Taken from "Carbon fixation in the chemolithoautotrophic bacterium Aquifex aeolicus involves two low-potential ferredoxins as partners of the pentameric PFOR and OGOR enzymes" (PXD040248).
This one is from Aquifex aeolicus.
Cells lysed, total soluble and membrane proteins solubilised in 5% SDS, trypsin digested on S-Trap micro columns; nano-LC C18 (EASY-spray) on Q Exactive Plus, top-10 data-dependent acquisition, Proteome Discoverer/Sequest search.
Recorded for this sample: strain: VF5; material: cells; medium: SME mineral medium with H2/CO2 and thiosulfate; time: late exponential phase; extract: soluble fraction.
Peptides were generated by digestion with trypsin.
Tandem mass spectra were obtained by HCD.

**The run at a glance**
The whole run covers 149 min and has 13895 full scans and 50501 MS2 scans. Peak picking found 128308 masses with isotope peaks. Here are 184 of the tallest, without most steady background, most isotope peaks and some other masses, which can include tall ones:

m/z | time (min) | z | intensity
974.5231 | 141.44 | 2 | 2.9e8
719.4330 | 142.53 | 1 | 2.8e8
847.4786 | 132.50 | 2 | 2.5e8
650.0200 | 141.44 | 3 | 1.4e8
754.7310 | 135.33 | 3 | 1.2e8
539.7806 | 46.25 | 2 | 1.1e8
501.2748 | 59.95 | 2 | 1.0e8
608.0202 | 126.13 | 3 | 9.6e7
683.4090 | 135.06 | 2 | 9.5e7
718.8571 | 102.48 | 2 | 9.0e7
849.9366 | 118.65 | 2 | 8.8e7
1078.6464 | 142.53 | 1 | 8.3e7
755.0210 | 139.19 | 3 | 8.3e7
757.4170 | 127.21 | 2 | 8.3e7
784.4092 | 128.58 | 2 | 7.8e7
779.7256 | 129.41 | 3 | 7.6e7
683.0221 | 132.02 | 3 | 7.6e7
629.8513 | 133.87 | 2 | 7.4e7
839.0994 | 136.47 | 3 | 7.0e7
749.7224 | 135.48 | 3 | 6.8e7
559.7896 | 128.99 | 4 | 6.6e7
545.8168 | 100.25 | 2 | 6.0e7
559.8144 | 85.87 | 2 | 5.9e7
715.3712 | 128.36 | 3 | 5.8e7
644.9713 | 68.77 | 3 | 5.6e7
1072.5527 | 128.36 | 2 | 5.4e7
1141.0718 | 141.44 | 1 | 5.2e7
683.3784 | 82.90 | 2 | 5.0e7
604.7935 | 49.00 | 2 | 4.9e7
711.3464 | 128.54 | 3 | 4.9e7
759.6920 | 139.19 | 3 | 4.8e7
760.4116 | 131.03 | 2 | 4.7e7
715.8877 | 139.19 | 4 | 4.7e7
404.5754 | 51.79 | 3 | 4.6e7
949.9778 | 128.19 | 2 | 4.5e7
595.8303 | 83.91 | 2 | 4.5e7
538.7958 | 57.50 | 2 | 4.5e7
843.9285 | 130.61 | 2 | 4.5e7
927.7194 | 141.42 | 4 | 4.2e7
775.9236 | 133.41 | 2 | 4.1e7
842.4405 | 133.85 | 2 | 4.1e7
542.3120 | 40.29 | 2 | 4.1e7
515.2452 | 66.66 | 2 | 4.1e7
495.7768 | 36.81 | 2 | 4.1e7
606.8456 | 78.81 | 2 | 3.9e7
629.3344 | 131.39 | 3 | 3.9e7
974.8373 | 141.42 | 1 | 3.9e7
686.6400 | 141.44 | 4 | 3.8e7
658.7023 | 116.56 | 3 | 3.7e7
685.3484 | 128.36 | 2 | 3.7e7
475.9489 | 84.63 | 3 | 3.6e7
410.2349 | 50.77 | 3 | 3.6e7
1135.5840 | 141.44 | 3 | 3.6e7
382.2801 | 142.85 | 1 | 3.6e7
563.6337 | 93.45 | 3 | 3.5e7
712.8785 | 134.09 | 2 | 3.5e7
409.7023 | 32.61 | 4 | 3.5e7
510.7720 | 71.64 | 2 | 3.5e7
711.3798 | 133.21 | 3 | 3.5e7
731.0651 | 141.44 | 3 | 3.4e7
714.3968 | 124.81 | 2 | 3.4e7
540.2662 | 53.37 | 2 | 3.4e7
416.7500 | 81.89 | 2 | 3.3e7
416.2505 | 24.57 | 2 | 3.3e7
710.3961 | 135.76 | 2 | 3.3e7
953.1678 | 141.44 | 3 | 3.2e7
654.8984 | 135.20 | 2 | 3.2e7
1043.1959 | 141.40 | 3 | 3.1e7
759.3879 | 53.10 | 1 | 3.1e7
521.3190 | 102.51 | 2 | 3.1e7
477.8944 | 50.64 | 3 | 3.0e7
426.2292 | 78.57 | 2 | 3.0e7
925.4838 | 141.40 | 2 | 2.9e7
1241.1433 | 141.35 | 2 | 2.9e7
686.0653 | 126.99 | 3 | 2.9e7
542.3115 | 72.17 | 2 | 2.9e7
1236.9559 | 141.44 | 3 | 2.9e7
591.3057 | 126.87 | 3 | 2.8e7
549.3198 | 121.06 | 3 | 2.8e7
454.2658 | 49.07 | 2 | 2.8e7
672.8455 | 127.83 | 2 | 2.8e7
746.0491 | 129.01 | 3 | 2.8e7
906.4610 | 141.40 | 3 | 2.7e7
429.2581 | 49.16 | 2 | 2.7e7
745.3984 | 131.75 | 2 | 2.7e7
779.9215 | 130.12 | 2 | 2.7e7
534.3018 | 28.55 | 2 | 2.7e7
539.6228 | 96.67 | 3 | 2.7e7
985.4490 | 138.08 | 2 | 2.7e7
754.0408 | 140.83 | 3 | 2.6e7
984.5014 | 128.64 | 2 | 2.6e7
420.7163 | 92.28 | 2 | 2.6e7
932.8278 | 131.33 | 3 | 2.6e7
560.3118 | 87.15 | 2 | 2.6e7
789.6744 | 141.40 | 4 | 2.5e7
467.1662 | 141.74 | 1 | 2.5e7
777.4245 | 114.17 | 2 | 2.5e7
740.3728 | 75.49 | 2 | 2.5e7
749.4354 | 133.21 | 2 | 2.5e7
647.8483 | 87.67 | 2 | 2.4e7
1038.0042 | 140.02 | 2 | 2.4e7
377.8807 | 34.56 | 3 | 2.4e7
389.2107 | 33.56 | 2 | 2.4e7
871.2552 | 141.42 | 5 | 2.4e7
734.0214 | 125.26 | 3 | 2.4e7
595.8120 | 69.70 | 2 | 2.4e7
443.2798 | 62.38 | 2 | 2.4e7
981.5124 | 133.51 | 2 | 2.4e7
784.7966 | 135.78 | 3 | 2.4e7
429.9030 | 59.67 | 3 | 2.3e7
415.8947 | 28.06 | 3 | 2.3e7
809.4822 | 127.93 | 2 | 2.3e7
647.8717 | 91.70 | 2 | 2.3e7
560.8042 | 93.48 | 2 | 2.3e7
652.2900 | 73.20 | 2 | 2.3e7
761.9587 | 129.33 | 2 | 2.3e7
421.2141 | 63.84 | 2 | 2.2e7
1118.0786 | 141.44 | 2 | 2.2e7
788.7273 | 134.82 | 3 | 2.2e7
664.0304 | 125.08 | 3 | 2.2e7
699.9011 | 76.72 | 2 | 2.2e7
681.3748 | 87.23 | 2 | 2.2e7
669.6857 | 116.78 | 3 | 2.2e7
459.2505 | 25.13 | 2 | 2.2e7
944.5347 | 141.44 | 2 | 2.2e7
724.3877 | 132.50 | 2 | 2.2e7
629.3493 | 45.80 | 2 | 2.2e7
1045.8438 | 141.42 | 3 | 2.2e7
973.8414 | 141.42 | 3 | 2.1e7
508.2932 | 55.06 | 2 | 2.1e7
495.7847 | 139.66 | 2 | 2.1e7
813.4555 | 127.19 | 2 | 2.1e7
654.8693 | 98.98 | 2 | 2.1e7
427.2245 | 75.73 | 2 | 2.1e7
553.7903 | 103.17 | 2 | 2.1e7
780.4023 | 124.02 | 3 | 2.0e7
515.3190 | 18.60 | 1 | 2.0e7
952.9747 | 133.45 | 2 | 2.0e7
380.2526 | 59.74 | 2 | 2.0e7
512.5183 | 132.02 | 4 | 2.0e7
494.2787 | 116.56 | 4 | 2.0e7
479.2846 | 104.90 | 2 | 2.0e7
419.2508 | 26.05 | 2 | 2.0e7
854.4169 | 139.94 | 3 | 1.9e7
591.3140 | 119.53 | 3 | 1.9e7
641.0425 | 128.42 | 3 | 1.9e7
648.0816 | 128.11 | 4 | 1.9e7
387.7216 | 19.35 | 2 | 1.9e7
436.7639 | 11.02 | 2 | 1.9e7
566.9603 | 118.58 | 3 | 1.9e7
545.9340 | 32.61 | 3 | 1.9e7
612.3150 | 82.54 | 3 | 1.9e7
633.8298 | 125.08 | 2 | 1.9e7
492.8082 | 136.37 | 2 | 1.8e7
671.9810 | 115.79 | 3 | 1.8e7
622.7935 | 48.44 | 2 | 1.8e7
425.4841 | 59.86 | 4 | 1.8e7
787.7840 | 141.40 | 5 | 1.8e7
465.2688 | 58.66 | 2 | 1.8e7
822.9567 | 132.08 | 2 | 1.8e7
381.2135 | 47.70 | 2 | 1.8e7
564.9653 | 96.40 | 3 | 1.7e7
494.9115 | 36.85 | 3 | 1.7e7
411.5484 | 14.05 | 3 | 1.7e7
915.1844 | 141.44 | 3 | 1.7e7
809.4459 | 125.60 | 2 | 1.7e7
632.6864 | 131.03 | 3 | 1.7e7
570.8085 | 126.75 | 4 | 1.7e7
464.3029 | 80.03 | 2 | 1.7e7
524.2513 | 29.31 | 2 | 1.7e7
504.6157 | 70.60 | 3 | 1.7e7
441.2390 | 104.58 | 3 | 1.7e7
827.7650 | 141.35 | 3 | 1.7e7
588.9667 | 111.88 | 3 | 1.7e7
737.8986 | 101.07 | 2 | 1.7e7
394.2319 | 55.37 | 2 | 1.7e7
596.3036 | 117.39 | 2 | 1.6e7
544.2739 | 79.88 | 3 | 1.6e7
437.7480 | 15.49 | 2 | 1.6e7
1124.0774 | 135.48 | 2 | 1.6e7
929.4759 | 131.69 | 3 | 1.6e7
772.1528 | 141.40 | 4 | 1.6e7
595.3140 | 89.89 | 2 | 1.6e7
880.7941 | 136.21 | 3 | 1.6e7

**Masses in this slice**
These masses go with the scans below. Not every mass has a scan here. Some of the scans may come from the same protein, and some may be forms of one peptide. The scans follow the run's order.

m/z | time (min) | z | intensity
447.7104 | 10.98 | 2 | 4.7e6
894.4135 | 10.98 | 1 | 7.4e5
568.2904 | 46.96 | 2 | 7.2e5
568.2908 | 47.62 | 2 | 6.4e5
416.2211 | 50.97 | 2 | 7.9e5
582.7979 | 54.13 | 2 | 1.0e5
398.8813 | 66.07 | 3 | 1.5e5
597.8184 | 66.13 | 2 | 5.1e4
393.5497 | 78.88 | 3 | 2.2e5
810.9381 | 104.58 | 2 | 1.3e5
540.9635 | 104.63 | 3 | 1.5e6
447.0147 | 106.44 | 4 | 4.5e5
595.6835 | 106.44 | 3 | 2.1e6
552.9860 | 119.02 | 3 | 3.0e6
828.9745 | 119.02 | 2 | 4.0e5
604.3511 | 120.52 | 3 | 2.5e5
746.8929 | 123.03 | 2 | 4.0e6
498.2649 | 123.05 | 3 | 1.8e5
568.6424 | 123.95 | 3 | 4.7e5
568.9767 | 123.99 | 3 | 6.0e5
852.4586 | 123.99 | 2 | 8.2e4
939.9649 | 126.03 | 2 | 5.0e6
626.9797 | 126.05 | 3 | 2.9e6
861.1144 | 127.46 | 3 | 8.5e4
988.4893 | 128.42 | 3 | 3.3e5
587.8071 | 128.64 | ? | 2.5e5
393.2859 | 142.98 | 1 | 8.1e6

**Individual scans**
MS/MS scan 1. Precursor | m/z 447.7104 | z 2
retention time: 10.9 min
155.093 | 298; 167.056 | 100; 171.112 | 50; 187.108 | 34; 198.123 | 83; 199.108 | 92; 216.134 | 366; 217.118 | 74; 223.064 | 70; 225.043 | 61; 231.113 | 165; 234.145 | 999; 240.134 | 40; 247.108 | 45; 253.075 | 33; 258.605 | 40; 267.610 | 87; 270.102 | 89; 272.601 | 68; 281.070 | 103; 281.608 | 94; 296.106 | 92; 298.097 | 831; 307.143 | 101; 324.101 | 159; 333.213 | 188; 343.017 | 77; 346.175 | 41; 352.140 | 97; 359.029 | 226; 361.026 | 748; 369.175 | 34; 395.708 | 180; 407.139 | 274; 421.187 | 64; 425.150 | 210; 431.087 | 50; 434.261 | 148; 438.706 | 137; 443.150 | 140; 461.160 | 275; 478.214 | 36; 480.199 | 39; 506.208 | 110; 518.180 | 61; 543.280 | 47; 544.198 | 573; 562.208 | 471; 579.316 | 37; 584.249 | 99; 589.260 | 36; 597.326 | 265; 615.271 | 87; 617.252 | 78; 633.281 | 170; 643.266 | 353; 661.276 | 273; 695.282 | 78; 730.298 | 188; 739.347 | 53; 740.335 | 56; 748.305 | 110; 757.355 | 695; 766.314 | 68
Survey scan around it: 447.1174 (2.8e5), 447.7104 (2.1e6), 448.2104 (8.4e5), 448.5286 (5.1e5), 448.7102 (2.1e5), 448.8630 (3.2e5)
Ranking:
#1 HC[Carbamidomethyl]YTVSK, probability 99%
Fragment matches: 187.108 VS internal; 216.134 y2-H2O; 217.118 y2-NH3; 234.145 y2; 270.102 a2; 272.601 b4-H2O++; 281.608 b4++; 296.106 C[Carbamidomethyl]Y-CO internal; 298.097 b2; 324.101 C[Carbamidomethyl]Y internal; 333.213 y3; 407.139 C[Carbamidomethyl]YT-H2O internal; 425.150 C[Carbamidomethyl]YT internal; 434.261 y4; 438.706 parent-H2O++; 443.150 b3-H2O; 461.160 b3; 544.198 b4-H2O; 562.208 b4; 579.316 y5-H2O; 597.326 y5; 633.281 a5; 643.266 b5-H2O; 661.276 b5; 730.298 b6-H2O; 739.347 y6-H2O; 740.335 y6-NH3; 748.305 b6; 757.355 y6

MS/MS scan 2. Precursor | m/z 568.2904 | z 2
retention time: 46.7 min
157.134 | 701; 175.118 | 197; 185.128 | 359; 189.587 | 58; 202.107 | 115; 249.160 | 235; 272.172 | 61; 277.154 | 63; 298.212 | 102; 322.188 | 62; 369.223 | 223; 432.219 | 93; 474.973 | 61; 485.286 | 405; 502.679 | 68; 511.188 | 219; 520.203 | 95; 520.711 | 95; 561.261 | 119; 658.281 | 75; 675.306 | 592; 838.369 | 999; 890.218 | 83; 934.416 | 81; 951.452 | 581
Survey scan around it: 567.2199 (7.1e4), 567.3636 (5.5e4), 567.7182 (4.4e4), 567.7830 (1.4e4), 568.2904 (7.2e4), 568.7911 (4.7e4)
Ranking: no confident match

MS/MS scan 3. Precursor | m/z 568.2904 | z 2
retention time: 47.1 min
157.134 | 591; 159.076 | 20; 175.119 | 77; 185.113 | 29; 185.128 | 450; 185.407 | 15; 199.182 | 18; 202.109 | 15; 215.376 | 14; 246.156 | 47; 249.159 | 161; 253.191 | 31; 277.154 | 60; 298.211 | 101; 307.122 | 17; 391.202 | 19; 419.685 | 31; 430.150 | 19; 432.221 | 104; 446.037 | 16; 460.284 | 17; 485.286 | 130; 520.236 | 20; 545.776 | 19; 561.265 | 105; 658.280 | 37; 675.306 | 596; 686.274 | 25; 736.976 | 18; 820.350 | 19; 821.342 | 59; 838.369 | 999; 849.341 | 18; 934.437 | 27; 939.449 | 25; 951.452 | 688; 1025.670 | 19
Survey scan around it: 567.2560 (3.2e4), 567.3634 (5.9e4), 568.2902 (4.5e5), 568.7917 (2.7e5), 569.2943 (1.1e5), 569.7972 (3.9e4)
Ranking: unassigned

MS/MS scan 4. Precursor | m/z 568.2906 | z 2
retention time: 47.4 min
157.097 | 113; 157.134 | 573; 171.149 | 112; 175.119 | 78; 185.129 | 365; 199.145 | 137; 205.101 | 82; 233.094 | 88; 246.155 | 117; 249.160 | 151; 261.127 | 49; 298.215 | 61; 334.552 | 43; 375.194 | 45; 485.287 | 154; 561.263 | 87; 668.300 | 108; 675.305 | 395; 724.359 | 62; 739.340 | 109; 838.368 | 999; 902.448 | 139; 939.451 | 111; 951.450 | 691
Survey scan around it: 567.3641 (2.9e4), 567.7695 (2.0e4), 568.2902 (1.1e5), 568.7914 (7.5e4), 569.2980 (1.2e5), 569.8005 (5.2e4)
Ranking: unidentified

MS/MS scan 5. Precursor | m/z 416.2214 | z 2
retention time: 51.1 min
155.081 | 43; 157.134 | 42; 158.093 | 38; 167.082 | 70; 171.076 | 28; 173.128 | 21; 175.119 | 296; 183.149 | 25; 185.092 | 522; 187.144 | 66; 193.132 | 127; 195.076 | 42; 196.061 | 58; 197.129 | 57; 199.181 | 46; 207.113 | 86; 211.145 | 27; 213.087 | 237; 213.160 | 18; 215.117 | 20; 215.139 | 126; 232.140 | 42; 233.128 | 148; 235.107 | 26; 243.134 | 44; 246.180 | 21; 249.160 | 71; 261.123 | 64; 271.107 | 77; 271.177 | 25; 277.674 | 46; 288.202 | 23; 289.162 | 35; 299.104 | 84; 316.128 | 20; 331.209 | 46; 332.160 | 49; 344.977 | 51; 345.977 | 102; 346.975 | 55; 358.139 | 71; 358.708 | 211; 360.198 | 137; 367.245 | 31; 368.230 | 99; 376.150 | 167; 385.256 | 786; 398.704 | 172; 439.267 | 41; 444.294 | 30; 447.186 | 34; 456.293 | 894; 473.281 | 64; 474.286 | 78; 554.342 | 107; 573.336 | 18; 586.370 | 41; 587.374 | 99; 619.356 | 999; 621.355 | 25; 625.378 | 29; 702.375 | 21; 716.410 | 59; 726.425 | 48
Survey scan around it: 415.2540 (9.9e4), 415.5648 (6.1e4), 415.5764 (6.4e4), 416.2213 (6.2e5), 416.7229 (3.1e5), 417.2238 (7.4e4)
Ranking:
#1 DPYAPIR, probability 99%
Fragment matches: 158.093 y1-NH3; 175.119 y1; 183.149 PI-CO internal; 185.092 a2; 195.076 b2-H2O; 207.113 YA-CO internal; 211.145 PI internal; 213.087 b2; 233.128 PY-CO internal; 235.107 YA internal; 261.123 PY internal; 271.177 y2-NH3; 288.202 y2; 332.160 PYA internal; 358.139 b3-H2O; 358.708 y6++; 367.245 y3-H2O; 368.230 y3-NH3; 376.150 b3; 385.256 y3; 439.267 y4-NH3; 447.186 b4; 456.293 y4; 619.356 y5; 716.410 y6
Apparently also in the isolation window: EILIAGGR (2+, m/z 414.75): 232.140 y2; 243.134 b2; 289.162 y3; 360.198 y4; 473.281 y5; 586.370 y6

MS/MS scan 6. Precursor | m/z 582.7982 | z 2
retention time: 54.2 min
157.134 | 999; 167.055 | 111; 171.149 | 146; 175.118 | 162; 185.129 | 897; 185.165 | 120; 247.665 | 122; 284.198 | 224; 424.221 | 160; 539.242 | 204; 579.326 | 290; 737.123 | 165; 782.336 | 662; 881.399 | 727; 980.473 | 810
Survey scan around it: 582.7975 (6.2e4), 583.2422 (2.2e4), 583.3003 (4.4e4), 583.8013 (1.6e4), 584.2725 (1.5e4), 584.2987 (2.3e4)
Ranking:
#1 AIVVNED[Carbamidomethyl]GYK, probability 20%
#2 AIVVNEDGYK[Carbamidomethyl], probability 5%
#3 another sequence or form, probability 75%
Fragment matches for the first candidate: 157.134 a2; 185.129 b2; 284.198 b3; 539.242 y4; 782.336 y6; 881.399 y7; 980.473 y8

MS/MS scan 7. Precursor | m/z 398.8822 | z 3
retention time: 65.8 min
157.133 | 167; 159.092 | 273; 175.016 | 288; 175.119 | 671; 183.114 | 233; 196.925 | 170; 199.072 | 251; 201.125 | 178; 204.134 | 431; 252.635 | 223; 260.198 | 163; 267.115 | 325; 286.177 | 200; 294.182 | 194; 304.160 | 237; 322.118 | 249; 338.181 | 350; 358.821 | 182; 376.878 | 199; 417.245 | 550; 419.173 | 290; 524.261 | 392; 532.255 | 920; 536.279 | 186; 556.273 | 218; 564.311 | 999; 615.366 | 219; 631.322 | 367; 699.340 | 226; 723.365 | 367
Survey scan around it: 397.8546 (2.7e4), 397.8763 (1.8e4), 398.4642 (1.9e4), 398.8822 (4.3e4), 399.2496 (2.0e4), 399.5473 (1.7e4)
Ranking:
#1 M[Oxidation]RDIVFIER, probability 99%
Fragment matches: 175.119 y1; 304.160 y2; 417.245 y3; 419.173 b3; 532.255 b4; 564.311 y4; 631.322 b5

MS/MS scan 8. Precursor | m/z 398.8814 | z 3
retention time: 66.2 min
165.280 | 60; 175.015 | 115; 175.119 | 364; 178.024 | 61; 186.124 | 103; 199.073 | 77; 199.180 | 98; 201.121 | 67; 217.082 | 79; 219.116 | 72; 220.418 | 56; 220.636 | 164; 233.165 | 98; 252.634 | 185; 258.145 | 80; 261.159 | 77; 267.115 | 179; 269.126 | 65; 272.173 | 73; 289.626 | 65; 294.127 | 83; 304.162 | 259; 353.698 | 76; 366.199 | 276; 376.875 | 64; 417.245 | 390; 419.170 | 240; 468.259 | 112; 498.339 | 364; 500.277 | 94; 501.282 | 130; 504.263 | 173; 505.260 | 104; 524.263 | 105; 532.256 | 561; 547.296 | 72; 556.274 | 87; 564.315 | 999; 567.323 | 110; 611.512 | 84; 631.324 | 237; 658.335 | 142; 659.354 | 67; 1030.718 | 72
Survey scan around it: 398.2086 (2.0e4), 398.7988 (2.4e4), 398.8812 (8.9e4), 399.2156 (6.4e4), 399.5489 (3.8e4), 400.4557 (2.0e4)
Same precursor as scan 7 and at about the same time. The peaks in common include that scan's b3, b4, b5, y1, y2, y3 and y4.
Ranking:
#1 M[Oxidation]RDIVFIER, probability 99%
Fragment matches: 175.119 y1; 233.165 FI-CO internal; 261.159 FI internal; 304.162 y2; 417.245 y3; 419.170 b3; 468.259 b4-CH4SO; 504.263 a4; 532.256 b4; 564.315 y4; 567.323 b5-CH4SO; 631.324 b5

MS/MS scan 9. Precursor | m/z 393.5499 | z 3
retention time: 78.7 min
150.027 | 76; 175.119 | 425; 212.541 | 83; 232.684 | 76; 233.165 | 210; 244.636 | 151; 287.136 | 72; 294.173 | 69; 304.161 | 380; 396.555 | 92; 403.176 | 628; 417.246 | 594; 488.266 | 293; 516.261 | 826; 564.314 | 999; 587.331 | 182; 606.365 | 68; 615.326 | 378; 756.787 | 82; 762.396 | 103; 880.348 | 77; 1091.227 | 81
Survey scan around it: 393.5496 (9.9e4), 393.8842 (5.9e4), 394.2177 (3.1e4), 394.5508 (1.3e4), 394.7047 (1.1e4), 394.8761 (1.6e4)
Compared with scan 8, this peptide measures about 15.99 Da lighter. Recurring here: scan 8's y1, y2, y3 and y4. Moved by the same mass: that scan's b3 to 403.176, b4 to 516.261, b5 to 615.326.
Ranking:
#1 MRDIVFIER, probability 99%
Fragment matches: 175.119 y1; 287.136 y2-NH3; 304.161 y2; 403.176 b3; 417.246 y3; 488.266 a4; 516.261 b4; 564.314 y4; 587.331 a5; 615.326 b5; 762.396 b6

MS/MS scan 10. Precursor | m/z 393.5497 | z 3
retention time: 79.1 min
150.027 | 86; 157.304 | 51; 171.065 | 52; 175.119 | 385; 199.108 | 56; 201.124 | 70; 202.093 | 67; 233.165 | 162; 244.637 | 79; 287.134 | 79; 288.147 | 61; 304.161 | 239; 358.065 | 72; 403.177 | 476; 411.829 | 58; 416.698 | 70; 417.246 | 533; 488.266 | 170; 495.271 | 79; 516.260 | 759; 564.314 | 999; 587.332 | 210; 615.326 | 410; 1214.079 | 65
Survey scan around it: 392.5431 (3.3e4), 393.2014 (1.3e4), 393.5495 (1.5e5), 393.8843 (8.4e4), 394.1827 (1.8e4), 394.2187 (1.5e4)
Same precursor as scan 9 and at about the same time. Recurring here: scan 9's b3, b4, b5, y1, y2, y3 and y4.
Ranking:
#1 MRDIVFIER, probability 99%
Fragment matches: 175.119 y1; 202.093 b3++; 287.134 y2-NH3; 288.147 b2; 304.161 y2; 403.177 b3; 417.246 y3; 488.266 a4; 516.260 b4; 564.314 y4; 587.332 a5; 615.326 b5

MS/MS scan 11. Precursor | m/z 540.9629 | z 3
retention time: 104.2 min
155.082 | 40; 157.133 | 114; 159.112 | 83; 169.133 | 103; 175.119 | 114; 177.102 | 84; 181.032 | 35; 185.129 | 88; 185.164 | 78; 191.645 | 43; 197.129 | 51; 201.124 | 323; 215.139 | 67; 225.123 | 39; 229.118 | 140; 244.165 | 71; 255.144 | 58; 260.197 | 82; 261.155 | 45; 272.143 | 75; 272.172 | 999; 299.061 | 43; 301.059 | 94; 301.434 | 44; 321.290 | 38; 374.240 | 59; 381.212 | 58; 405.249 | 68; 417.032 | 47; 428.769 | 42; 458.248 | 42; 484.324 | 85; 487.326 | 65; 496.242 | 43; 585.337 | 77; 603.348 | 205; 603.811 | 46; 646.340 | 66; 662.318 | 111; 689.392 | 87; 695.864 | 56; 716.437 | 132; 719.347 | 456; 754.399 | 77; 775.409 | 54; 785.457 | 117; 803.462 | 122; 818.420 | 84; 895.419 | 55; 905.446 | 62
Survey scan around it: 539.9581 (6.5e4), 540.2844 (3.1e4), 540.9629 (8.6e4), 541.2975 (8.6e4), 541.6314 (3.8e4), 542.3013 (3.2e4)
Ranking:
#1 KYLPTLSVGFQDPR, probability 99%
Fragment matches: 175.119 y1; 197.129 TL-H2O internal; 201.124 LS internal; 215.139 TL internal; 255.144 y2-NH3; 272.172 y2; 405.249 b3; 585.337 b5-H2O; 603.348 b5; 662.318 y5; 716.437 b6; 719.347 y6; 785.457 b7-H2O; 803.462 b7; 818.420 y7; 905.446 y8

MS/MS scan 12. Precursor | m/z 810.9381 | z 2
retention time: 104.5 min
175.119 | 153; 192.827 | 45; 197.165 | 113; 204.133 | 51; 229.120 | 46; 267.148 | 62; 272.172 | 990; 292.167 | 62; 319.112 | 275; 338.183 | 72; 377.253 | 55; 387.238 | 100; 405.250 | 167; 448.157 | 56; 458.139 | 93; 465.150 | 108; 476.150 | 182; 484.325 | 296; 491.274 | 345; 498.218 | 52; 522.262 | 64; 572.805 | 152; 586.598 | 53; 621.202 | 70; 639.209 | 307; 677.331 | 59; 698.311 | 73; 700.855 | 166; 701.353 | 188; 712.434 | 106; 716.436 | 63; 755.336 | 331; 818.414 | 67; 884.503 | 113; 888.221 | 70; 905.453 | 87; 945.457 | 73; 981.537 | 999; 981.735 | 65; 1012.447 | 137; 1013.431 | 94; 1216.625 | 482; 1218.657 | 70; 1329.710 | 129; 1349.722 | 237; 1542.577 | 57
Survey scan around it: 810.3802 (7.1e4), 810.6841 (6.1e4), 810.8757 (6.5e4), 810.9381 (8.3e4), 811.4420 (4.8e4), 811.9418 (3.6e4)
The same neutral mass as scan 11, in a different charge state and at about the same time. Recurring here: that scan's b3, b6, y1, y2, y7 and y8.
Ranking:
#1 KYLPTLSVGFQDPR, probability 90%
Fragment matches: 175.119 y1; 272.172 y2; 292.167 b2; 377.253 a3; 387.238 b3-H2O; 405.250 b3; 716.436 b6; 818.414 y7; 905.453 y8; 1216.625 y11; 1329.710 y12; 1349.722 b12

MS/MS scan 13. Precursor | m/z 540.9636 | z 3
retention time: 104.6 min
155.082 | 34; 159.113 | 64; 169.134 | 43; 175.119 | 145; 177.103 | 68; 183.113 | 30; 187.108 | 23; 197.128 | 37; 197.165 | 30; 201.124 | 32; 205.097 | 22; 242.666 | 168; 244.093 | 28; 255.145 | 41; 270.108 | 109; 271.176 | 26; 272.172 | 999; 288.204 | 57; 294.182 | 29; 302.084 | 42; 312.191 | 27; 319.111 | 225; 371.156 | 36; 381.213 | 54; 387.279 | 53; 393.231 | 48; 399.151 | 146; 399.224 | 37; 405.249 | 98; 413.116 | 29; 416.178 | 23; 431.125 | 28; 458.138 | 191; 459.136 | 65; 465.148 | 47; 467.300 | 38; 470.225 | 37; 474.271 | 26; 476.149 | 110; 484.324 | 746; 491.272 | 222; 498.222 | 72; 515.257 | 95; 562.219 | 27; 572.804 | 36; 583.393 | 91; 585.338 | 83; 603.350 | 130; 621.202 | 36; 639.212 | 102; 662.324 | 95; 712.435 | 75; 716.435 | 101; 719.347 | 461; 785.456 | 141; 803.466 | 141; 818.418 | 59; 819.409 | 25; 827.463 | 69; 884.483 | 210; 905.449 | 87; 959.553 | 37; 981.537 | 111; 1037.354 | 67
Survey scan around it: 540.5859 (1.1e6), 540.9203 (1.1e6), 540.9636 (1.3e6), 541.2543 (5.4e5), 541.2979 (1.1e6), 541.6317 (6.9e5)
The same precursor as scan 11 and at about the same time. The peaks in common include scan 11's b6, b7, y1, y2, y5, y6, y7 and y8.
Ranking:
#1 KYLPTLSVGFQDPR, probability 99%
Fragment matches: 159.113 SV-CO internal; 175.119 y1; 177.103 GF-CO internal; 183.113 LS-H2O internal; 187.108 SV internal; 201.124 LS internal; 205.097 GF internal; 244.093 QD internal; 255.145 y2-NH3; 272.172 y2; 294.182 LPT-H2O internal; 312.191 LPT internal; 393.231 b7-H2O++; 399.224 PTLS internal; 405.249 b3; 515.257 y4; 585.338 b5-H2O; 603.350 b5; 662.324 y5; 716.435 b6; 719.347 y6; 785.456 b7-H2O; 803.466 b7; 818.418 y7; 905.449 y8; 959.553 b9

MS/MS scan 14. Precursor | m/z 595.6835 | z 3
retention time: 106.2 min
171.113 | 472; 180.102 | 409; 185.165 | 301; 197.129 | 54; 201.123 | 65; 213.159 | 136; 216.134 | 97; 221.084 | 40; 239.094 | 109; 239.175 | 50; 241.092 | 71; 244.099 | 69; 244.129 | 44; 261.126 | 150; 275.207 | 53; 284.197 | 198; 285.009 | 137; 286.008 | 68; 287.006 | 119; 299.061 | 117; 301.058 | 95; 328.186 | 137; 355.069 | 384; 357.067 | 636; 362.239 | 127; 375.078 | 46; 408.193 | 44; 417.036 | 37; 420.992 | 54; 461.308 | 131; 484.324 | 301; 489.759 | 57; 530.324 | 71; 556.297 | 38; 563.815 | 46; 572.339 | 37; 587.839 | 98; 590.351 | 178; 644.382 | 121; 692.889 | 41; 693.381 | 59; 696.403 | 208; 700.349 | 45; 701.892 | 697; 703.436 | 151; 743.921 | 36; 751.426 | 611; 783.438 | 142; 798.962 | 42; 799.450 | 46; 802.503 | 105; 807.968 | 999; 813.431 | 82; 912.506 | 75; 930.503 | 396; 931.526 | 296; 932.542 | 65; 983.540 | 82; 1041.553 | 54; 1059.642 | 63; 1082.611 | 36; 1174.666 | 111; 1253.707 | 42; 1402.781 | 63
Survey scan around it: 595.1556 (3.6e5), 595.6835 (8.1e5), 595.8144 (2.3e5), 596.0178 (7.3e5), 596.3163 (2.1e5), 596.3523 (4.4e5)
Ranking:
#1 AVLVDIDKEVIEVSKK, probability 99%
Fragment matches: 171.113 b2; 185.165 VL-CO internal; 213.159 VL internal; 216.134 SK internal; 244.129 DK internal; 275.207 y2; 284.197 b3; 328.186 LVD internal; 362.239 y3; 461.308 y4; 530.324 y9++; 572.339 y5-H2O; 587.839 y10++; 590.351 y5; 644.382 y11++; 692.889 y12-H2O++; 693.381 y12-NH3++; 701.892 y12++; 703.436 y6; 751.426 y13++; 798.962 y14-H2O++; 799.450 y14-NH3++; 802.503 y7; 807.968 y14++; 983.540 b9; 1059.642 y9; 1082.611 b10; 1174.666 y10; 1402.781 y12
Apparently also in the isolation window: LM[Oxidation]FSPDPLVR (2+, m/z 595.81): 261.126 b2; 408.193 b3; 484.324 y4; 696.403 y6; 783.438 y7; 930.503 y8

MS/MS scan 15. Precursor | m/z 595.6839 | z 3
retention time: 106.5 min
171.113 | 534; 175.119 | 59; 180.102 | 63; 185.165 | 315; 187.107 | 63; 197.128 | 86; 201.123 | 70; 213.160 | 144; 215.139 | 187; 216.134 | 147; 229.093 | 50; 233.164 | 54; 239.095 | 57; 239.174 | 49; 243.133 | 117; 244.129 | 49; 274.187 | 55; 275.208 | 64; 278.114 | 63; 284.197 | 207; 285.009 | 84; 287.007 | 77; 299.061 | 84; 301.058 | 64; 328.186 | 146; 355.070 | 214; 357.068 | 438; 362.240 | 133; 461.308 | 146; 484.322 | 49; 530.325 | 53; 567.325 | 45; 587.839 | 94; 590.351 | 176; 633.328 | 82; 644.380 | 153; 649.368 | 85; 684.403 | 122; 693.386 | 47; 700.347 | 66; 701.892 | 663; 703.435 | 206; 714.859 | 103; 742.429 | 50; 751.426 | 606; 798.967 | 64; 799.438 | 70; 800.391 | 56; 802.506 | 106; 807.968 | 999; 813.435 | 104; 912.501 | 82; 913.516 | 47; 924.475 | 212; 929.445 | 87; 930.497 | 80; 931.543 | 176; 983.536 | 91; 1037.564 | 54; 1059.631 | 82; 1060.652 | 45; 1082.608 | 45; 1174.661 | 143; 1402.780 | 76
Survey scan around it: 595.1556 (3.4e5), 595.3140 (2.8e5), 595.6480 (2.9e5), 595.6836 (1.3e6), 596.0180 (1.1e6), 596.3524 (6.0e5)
Same precursor as scan 14 and at about the same time. Shared peaks include that scan's y9++, y10, y10++, y11++, y12, y12++, y13++ and y14++.
Ranking:
#1 AVLVDIDKEVIEVSKK, probability 99%
Fragment matches: 171.113 b2; 185.165 VL-CO internal; 187.107 VS internal; 213.160 VL internal; 215.139 IE-CO internal; 216.134 SK internal; 243.133 IE internal; 244.129 DK internal; 275.208 y2; 284.197 b3; 328.186 LVD internal; 362.240 y3; 461.308 y4; 530.325 y9++; 587.839 y10++; 590.351 y5; 644.380 y11++; 693.386 y12-NH3++; 701.892 y12++; 703.435 y6; 742.429 y13-H2O++; 751.426 y13++; 798.967 y14-H2O++; 802.506 y7; 807.968 y14++; 931.543 y8; 983.536 b9; 1059.631 y9; 1082.608 b10; 1174.661 y10; 1402.780 y12

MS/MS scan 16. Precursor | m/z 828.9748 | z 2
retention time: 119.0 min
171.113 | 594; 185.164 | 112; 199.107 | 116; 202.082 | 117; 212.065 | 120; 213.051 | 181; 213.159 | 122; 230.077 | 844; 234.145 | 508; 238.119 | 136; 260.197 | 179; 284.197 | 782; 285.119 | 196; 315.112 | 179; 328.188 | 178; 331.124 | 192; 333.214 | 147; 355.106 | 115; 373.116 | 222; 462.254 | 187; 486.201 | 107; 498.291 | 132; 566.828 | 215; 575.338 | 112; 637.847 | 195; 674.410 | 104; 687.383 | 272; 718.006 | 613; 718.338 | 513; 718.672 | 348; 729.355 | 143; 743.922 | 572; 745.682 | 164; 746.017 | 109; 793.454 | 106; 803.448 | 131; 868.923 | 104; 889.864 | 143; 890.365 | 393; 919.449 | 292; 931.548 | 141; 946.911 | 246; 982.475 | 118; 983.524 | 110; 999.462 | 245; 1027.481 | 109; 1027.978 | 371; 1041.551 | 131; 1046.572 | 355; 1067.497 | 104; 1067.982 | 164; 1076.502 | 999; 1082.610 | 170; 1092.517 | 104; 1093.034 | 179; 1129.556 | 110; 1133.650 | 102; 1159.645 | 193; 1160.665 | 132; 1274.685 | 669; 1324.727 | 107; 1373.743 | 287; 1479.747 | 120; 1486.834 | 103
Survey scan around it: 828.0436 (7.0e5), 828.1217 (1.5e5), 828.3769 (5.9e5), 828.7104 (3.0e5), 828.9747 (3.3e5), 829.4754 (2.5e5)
Compared with scan 14, this peptide measures about 128.09 Da lighter. The peaks in common include that scan's b2, b3 and b10. Moved by the same mass: scan 14's y3 to 234.145 (y2 here), y4 to 333.214 (y3 here), y5 to 462.254 (y4 here), y6 to 575.338 (y5 here), y7 to 674.410 (y6 here).
Ranking:
#1 AVLVDIDKEVIEVSK, probability 99%
Fragment matches: 171.113 b2; 234.145 y2; 284.197 b3; 328.188 LVD internal; 333.214 y3; 462.254 y4; 498.291 b5; 575.338 y5; 637.847 y11++; 674.410 y6; 687.383 y12++; 743.922 y13++; 793.454 y14++; 803.448 y7; 931.548 y8; 1046.572 y9; 1082.610 b10; 1159.645 y10; 1274.685 y11; 1324.727 b12; 1373.743 y12; 1486.834 y13

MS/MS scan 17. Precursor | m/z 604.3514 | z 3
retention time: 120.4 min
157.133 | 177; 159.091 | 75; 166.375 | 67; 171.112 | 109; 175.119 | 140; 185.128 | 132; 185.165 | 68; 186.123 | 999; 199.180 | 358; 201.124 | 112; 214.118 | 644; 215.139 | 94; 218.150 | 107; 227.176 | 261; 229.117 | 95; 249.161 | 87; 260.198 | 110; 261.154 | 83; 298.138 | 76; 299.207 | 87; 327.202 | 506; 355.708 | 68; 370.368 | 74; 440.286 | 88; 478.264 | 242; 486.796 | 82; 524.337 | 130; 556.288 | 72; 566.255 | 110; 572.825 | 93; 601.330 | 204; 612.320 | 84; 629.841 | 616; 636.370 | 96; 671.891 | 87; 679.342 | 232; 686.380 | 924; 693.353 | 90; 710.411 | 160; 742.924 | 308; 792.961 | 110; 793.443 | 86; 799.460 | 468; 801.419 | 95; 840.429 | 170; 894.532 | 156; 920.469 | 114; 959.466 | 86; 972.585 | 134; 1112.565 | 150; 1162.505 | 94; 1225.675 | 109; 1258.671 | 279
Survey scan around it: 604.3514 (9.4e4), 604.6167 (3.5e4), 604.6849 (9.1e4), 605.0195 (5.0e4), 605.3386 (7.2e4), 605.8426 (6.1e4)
Ranking:
#1 NVLIIGGGDGGTLREVLK, probability 90%
Fragment matches: 171.112 IG internal; 186.123 a2; 199.180 LI-CO internal; 201.124 EV-CO internal; 214.118 b2; 215.139 TL internal; 227.176 LI internal; 229.117 EV internal; 260.198 y2; 299.207 a3; 327.202 b3; 440.286 b4; 486.796 y9++; 572.825 y11++; 601.330 y12++; 629.841 y13++; 686.380 y14++; 742.924 y15++; 799.460 y16++; 972.585 y9; 1258.671 y13

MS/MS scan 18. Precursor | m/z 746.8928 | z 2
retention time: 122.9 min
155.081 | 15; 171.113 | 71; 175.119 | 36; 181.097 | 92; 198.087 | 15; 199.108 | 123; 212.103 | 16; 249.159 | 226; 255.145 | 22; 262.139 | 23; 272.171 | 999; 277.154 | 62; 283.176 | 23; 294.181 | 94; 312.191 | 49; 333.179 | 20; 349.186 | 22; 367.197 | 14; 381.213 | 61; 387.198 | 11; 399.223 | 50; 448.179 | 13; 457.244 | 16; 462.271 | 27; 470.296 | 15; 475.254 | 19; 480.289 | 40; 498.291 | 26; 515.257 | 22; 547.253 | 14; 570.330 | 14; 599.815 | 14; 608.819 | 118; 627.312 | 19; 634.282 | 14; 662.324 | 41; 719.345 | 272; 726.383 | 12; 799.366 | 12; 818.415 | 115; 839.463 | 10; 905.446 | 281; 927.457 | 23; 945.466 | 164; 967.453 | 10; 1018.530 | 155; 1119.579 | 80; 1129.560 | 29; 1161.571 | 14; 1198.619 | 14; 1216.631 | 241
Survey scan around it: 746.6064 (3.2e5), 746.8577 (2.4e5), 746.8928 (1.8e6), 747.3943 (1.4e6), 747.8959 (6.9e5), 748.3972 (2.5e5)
Against scan 12, this peptide measures about 128.09 Da lighter. Recurring here: that scan's y1, y2, y7, y8 and y11. Shifted by that mass: scan 12's b3 to 277.154 (b2 here).
Ranking:
#1 YLPTLSVGFQDPR, probability 99%
Fragment matches: 171.113 PT-CO internal; 175.119 y1; 181.097 PT-H2O internal; 199.108 PT internal; 249.159 a2; 255.145 y2-NH3; 272.171 y2; 277.154 b2; 294.181 LPT-H2O internal; 312.191 LPT internal; 387.198 y3; 399.223 PTLS internal; 448.179 GFQD internal; 457.244 b4-H2O; 475.254 b4; 498.291 PTLSV internal; 515.257 y4; 570.330 b5-H2O; 599.815 y11-H2O++; 608.819 y11++; 662.324 y5; 719.345 y6; 818.415 y7; 905.446 y8; 1018.530 y9; 1119.579 y10; 1198.619 y11-H2O; 1216.631 y11

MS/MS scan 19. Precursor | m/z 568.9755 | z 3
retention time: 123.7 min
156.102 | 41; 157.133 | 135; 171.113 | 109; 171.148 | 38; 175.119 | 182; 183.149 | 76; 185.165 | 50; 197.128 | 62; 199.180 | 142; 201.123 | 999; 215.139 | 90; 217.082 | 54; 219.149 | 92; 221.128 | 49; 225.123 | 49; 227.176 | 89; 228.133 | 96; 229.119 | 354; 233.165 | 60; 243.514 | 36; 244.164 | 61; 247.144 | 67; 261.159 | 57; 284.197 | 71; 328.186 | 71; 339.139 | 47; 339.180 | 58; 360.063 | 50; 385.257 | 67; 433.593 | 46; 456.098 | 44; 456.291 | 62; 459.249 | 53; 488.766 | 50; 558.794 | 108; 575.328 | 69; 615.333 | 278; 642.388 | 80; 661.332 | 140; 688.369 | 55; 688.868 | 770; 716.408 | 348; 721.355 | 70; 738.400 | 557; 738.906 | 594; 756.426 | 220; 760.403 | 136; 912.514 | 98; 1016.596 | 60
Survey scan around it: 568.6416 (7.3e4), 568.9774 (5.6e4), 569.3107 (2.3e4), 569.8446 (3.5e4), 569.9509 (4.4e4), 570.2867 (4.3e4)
Ranking:
#1 DIVFIERDPYAPIR at M+1, probability 99%
Fragment matches: 175.119 y1; 201.123 a2; 219.149 VF-CO internal; 229.119 b2; 233.165 FI-CO internal; 247.144 VF internal; 261.159 FI internal; 328.186 b3; 385.257 y3; 456.291 y4; 558.794 y9++; 615.333 y10++; 688.868 y11++; 716.408 y6; 738.400 y12++; 738.906 y12++ 13C

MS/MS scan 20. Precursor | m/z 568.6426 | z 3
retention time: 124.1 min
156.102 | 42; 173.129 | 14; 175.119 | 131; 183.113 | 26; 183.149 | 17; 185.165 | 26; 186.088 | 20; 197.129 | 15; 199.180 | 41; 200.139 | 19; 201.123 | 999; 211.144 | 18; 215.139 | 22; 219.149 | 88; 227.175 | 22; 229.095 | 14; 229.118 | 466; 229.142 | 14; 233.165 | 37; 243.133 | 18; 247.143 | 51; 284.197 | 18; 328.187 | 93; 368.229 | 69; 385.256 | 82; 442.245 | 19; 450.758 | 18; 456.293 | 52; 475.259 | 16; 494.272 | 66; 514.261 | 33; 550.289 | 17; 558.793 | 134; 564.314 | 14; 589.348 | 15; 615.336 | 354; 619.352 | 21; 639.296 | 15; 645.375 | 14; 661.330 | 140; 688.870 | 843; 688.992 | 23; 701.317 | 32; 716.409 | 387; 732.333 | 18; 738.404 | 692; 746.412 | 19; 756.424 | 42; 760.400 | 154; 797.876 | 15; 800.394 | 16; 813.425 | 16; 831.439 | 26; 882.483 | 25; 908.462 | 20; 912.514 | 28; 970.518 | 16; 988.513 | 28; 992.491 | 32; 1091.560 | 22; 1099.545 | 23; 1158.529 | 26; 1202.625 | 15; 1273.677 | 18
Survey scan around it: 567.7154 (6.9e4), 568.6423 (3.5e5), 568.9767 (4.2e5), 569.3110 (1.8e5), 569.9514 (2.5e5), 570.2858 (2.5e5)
Compared with scan 5, this peptide measures about 872.48 Da heavier. Recurring here: that scan's y1, y3, y4, y5 and y6.
Ranking:
#1 DIVFIERDPYAPIR, probability 99%
Fragment matches: 175.119 y1; 183.149 PI-CO internal; 201.123 a2; 211.144 PI internal; 215.139 IE-CO internal; 219.149 VF-CO internal; 229.118 b2; 243.133 IE internal; 247.143 VF internal; 328.187 b3; 368.229 y3-NH3; 385.256 y3; 456.293 y4; 475.259 b4; 494.272 y8++; 514.261 IERD internal; 558.793 y9++; 615.336 y10++; 619.352 y5; 688.870 y11++; 716.409 y6; 738.404 y12++; 813.425 y7-H2O; 831.439 y7; 988.513 b8; 1099.545 y9-NH3

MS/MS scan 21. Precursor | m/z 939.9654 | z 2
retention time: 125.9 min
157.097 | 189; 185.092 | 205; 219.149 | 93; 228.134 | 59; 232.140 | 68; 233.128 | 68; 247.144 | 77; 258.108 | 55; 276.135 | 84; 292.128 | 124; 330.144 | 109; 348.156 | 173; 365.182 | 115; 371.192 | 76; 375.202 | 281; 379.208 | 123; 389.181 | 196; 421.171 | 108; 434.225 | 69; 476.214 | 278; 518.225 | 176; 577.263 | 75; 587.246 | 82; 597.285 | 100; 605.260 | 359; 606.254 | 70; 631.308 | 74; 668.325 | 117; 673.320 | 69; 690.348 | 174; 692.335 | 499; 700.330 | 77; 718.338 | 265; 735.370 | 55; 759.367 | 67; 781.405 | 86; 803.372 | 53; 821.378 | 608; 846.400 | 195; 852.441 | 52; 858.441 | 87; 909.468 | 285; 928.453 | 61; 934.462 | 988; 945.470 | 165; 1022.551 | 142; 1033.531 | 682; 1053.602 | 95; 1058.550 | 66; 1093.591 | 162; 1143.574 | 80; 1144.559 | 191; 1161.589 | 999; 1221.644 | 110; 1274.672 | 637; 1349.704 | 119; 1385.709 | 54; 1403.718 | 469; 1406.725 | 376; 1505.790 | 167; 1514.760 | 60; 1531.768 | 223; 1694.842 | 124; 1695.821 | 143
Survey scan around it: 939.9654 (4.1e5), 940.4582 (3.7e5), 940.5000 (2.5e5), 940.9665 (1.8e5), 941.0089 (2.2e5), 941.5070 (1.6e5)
Ranking:
#1 SPYQEIQVIESPEFGR, probability 99%
Fragment matches: 157.097 a2; 185.092 b2; 228.134 QV internal; 232.140 y2; 258.108 QE internal; 292.128 YQ internal; 330.144 b3-H2O; 348.156 b3; 371.192 QEI internal; 379.208 y3; 389.181 PYQ internal; 421.171 YQE internal; 476.214 b4; 518.225 PYQE internal; 577.263 a5; 587.246 b5-H2O; 605.260 b5; 631.308 PYQEI internal; 690.348 a6; 692.335 y6; 700.330 b6-H2O; 718.338 b6; 759.367 PYQEIQ internal; 803.372 y7-H2O; 821.378 y7; 846.400 b7; 934.462 y8; 945.470 b8; 1033.531 y9; 1058.550 b9; 1143.574 y10-H2O; 1144.559 y10-NH3; 1161.589 y10; 1274.672 y11; 1385.709 y12-H2O; 1403.718 y12; 1514.760 y13-NH3; 1531.768 y13; 1694.842 y14

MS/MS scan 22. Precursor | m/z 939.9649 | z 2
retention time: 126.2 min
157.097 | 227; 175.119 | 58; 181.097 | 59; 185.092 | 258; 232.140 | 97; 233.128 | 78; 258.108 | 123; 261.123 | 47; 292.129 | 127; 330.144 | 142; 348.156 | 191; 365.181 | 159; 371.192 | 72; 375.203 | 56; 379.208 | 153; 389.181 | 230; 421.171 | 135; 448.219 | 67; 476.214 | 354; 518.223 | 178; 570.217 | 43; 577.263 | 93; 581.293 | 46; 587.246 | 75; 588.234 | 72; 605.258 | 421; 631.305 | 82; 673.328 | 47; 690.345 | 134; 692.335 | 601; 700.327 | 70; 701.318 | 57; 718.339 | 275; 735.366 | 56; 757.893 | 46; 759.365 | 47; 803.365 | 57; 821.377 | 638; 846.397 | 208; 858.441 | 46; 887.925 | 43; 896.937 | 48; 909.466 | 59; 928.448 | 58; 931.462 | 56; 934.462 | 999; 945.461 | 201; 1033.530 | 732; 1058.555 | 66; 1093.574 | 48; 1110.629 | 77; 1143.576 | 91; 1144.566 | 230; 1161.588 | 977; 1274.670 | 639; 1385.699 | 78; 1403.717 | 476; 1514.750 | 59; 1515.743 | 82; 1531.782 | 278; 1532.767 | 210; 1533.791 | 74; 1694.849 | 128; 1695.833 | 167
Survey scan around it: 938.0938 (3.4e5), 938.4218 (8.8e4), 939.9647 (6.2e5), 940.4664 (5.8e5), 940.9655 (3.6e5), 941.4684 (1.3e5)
Same precursor as scan 21 and at about the same time. The peaks in common include that scan's y7, y8, y9, y10, y11, y12, y13 and y14.
Ranking:
#1 SPYQEIQVIESPEFGR, probability 99%
Fragment matches: 157.097 a2; 175.119 y1; 185.092 b2; 232.140 y2; 233.128 PY-CO internal; 258.108 QE internal; 261.123 PY internal; 292.129 YQ internal; 330.144 b3-H2O; 348.156 b3; 371.192 QEI internal; 379.208 y3; 389.181 PYQ internal; 421.171 YQE internal; 448.219 a4; 476.214 b4; 518.223 PYQE internal; 577.263 a5; 581.293 y10++; 587.246 b5-H2O; 588.234 b5-NH3; 605.258 b5; 631.305 PYQEI internal; 690.345 a6; 692.335 y6; 700.327 b6-H2O; 701.318 b6-NH3; 718.339 b6; 759.365 PYQEIQ internal; 803.365 y7-H2O; 821.377 y7; 846.397 b7; 928.448 b8-NH3; 934.462 y8; 945.461 b8; 1033.530 y9; 1058.555 b9; 1143.576 y10-H2O; 1144.566 y10-NH3; 1161.588 y10; 1274.670 y11; 1385.699 y12-H2O; 1403.717 y12; 1514.750 y13-NH3; 1515.743 y13-NH3 13C; 1531.782 y13; 1694.849 y14

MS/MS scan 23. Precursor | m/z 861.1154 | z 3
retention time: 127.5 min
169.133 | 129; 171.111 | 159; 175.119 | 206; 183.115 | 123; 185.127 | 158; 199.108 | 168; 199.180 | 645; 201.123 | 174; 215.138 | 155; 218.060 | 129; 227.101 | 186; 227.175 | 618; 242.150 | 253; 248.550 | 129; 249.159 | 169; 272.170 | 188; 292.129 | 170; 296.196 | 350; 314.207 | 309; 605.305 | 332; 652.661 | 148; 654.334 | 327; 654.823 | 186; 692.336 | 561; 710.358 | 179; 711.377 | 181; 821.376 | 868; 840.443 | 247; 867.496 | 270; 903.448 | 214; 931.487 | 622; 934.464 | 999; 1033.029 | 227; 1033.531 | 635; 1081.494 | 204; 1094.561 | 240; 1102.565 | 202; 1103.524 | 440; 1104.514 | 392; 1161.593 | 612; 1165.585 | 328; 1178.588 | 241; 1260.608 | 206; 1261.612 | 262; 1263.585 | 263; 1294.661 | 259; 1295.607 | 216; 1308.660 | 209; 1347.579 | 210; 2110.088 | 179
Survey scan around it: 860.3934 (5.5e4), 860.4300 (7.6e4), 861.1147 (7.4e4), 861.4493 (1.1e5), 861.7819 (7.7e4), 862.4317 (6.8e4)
Relative to scan 21, the neutral mass is about 702.41 Da heavier. The peaks in common include that scan's y6, y7, y8, y9 and y10.
Ranking:
#1 ILYQGKSPYQEIQVIESPEFGR, probability 90%
Fragment matches: 175.119 y1; 199.180 a2; 227.175 b2; 605.305 y5; 654.334 b11++; 692.336 y6; 821.376 y7; 934.464 y8; 1033.531 y9; 1161.593 y10

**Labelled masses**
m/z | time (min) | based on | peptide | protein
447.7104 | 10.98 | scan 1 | HC[Carbamidomethyl]YTVSK | speE1
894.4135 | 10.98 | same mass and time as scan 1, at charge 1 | HC[Carbamidomethyl]YTVSK | speE1
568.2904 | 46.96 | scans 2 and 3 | unassigned | -
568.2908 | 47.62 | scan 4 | unassigned | -
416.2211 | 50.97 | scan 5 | DPYAPIR | speE1
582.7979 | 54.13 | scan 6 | AIVVNED[Carbamidomethyl]GYK (only a guess) | speE1, if the peptide is right
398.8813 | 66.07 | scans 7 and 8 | M[Oxidation]RDIVFIER | speE1
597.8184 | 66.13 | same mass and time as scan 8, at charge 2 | M[Oxidation]RDIVFIER | speE1
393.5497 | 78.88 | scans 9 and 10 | MRDIVFIER | speE1
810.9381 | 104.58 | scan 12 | KYLPTLSVGFQDPR | speE1
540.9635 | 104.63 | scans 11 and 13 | KYLPTLSVGFQDPR | speE1
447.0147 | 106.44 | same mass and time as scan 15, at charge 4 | AVLVDIDKEVIEVSKK | speE1
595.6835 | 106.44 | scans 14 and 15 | AVLVDIDKEVIEVSKK | speE1
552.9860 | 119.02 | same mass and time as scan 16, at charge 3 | AVLVDIDKEVIEVSK | speE1
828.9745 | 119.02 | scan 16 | AVLVDIDKEVIEVSK | speE1
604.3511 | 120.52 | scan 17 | NVLIIGGGDGGTLREVLK | speE1
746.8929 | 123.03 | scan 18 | YLPTLSVGFQDPR | speE1
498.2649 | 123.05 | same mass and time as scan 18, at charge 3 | YLPTLSVGFQDPR | speE1
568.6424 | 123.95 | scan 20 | DIVFIERDPYAPIR | speE1
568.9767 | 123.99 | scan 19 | DIVFIERDPYAPIR at M+1 | speE1
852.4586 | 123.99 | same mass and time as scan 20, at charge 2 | DIVFIERDPYAPIR | speE1
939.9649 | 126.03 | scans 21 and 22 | SPYQEIQVIESPEFGR | speE1
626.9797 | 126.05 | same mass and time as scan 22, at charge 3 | SPYQEIQVIESPEFGR | speE1
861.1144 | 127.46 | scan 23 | ILYQGKSPYQEIQVIESPEFGR | speE1
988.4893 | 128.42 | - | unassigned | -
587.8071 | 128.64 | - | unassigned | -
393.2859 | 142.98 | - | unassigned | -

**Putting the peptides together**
- Scans 1, 5, 7, 8, 9, 10, 11, 12, 13, 14, 15, 16, 17, 18, 19, 20, 21, 22 and 23: 11 peptides of Polyamine aminopropyltransferase 1 (speE1, O66473). These scans cover residues 1-45, 80-97 and 104-132 of its 280 residues. Scan 6 may belong here too.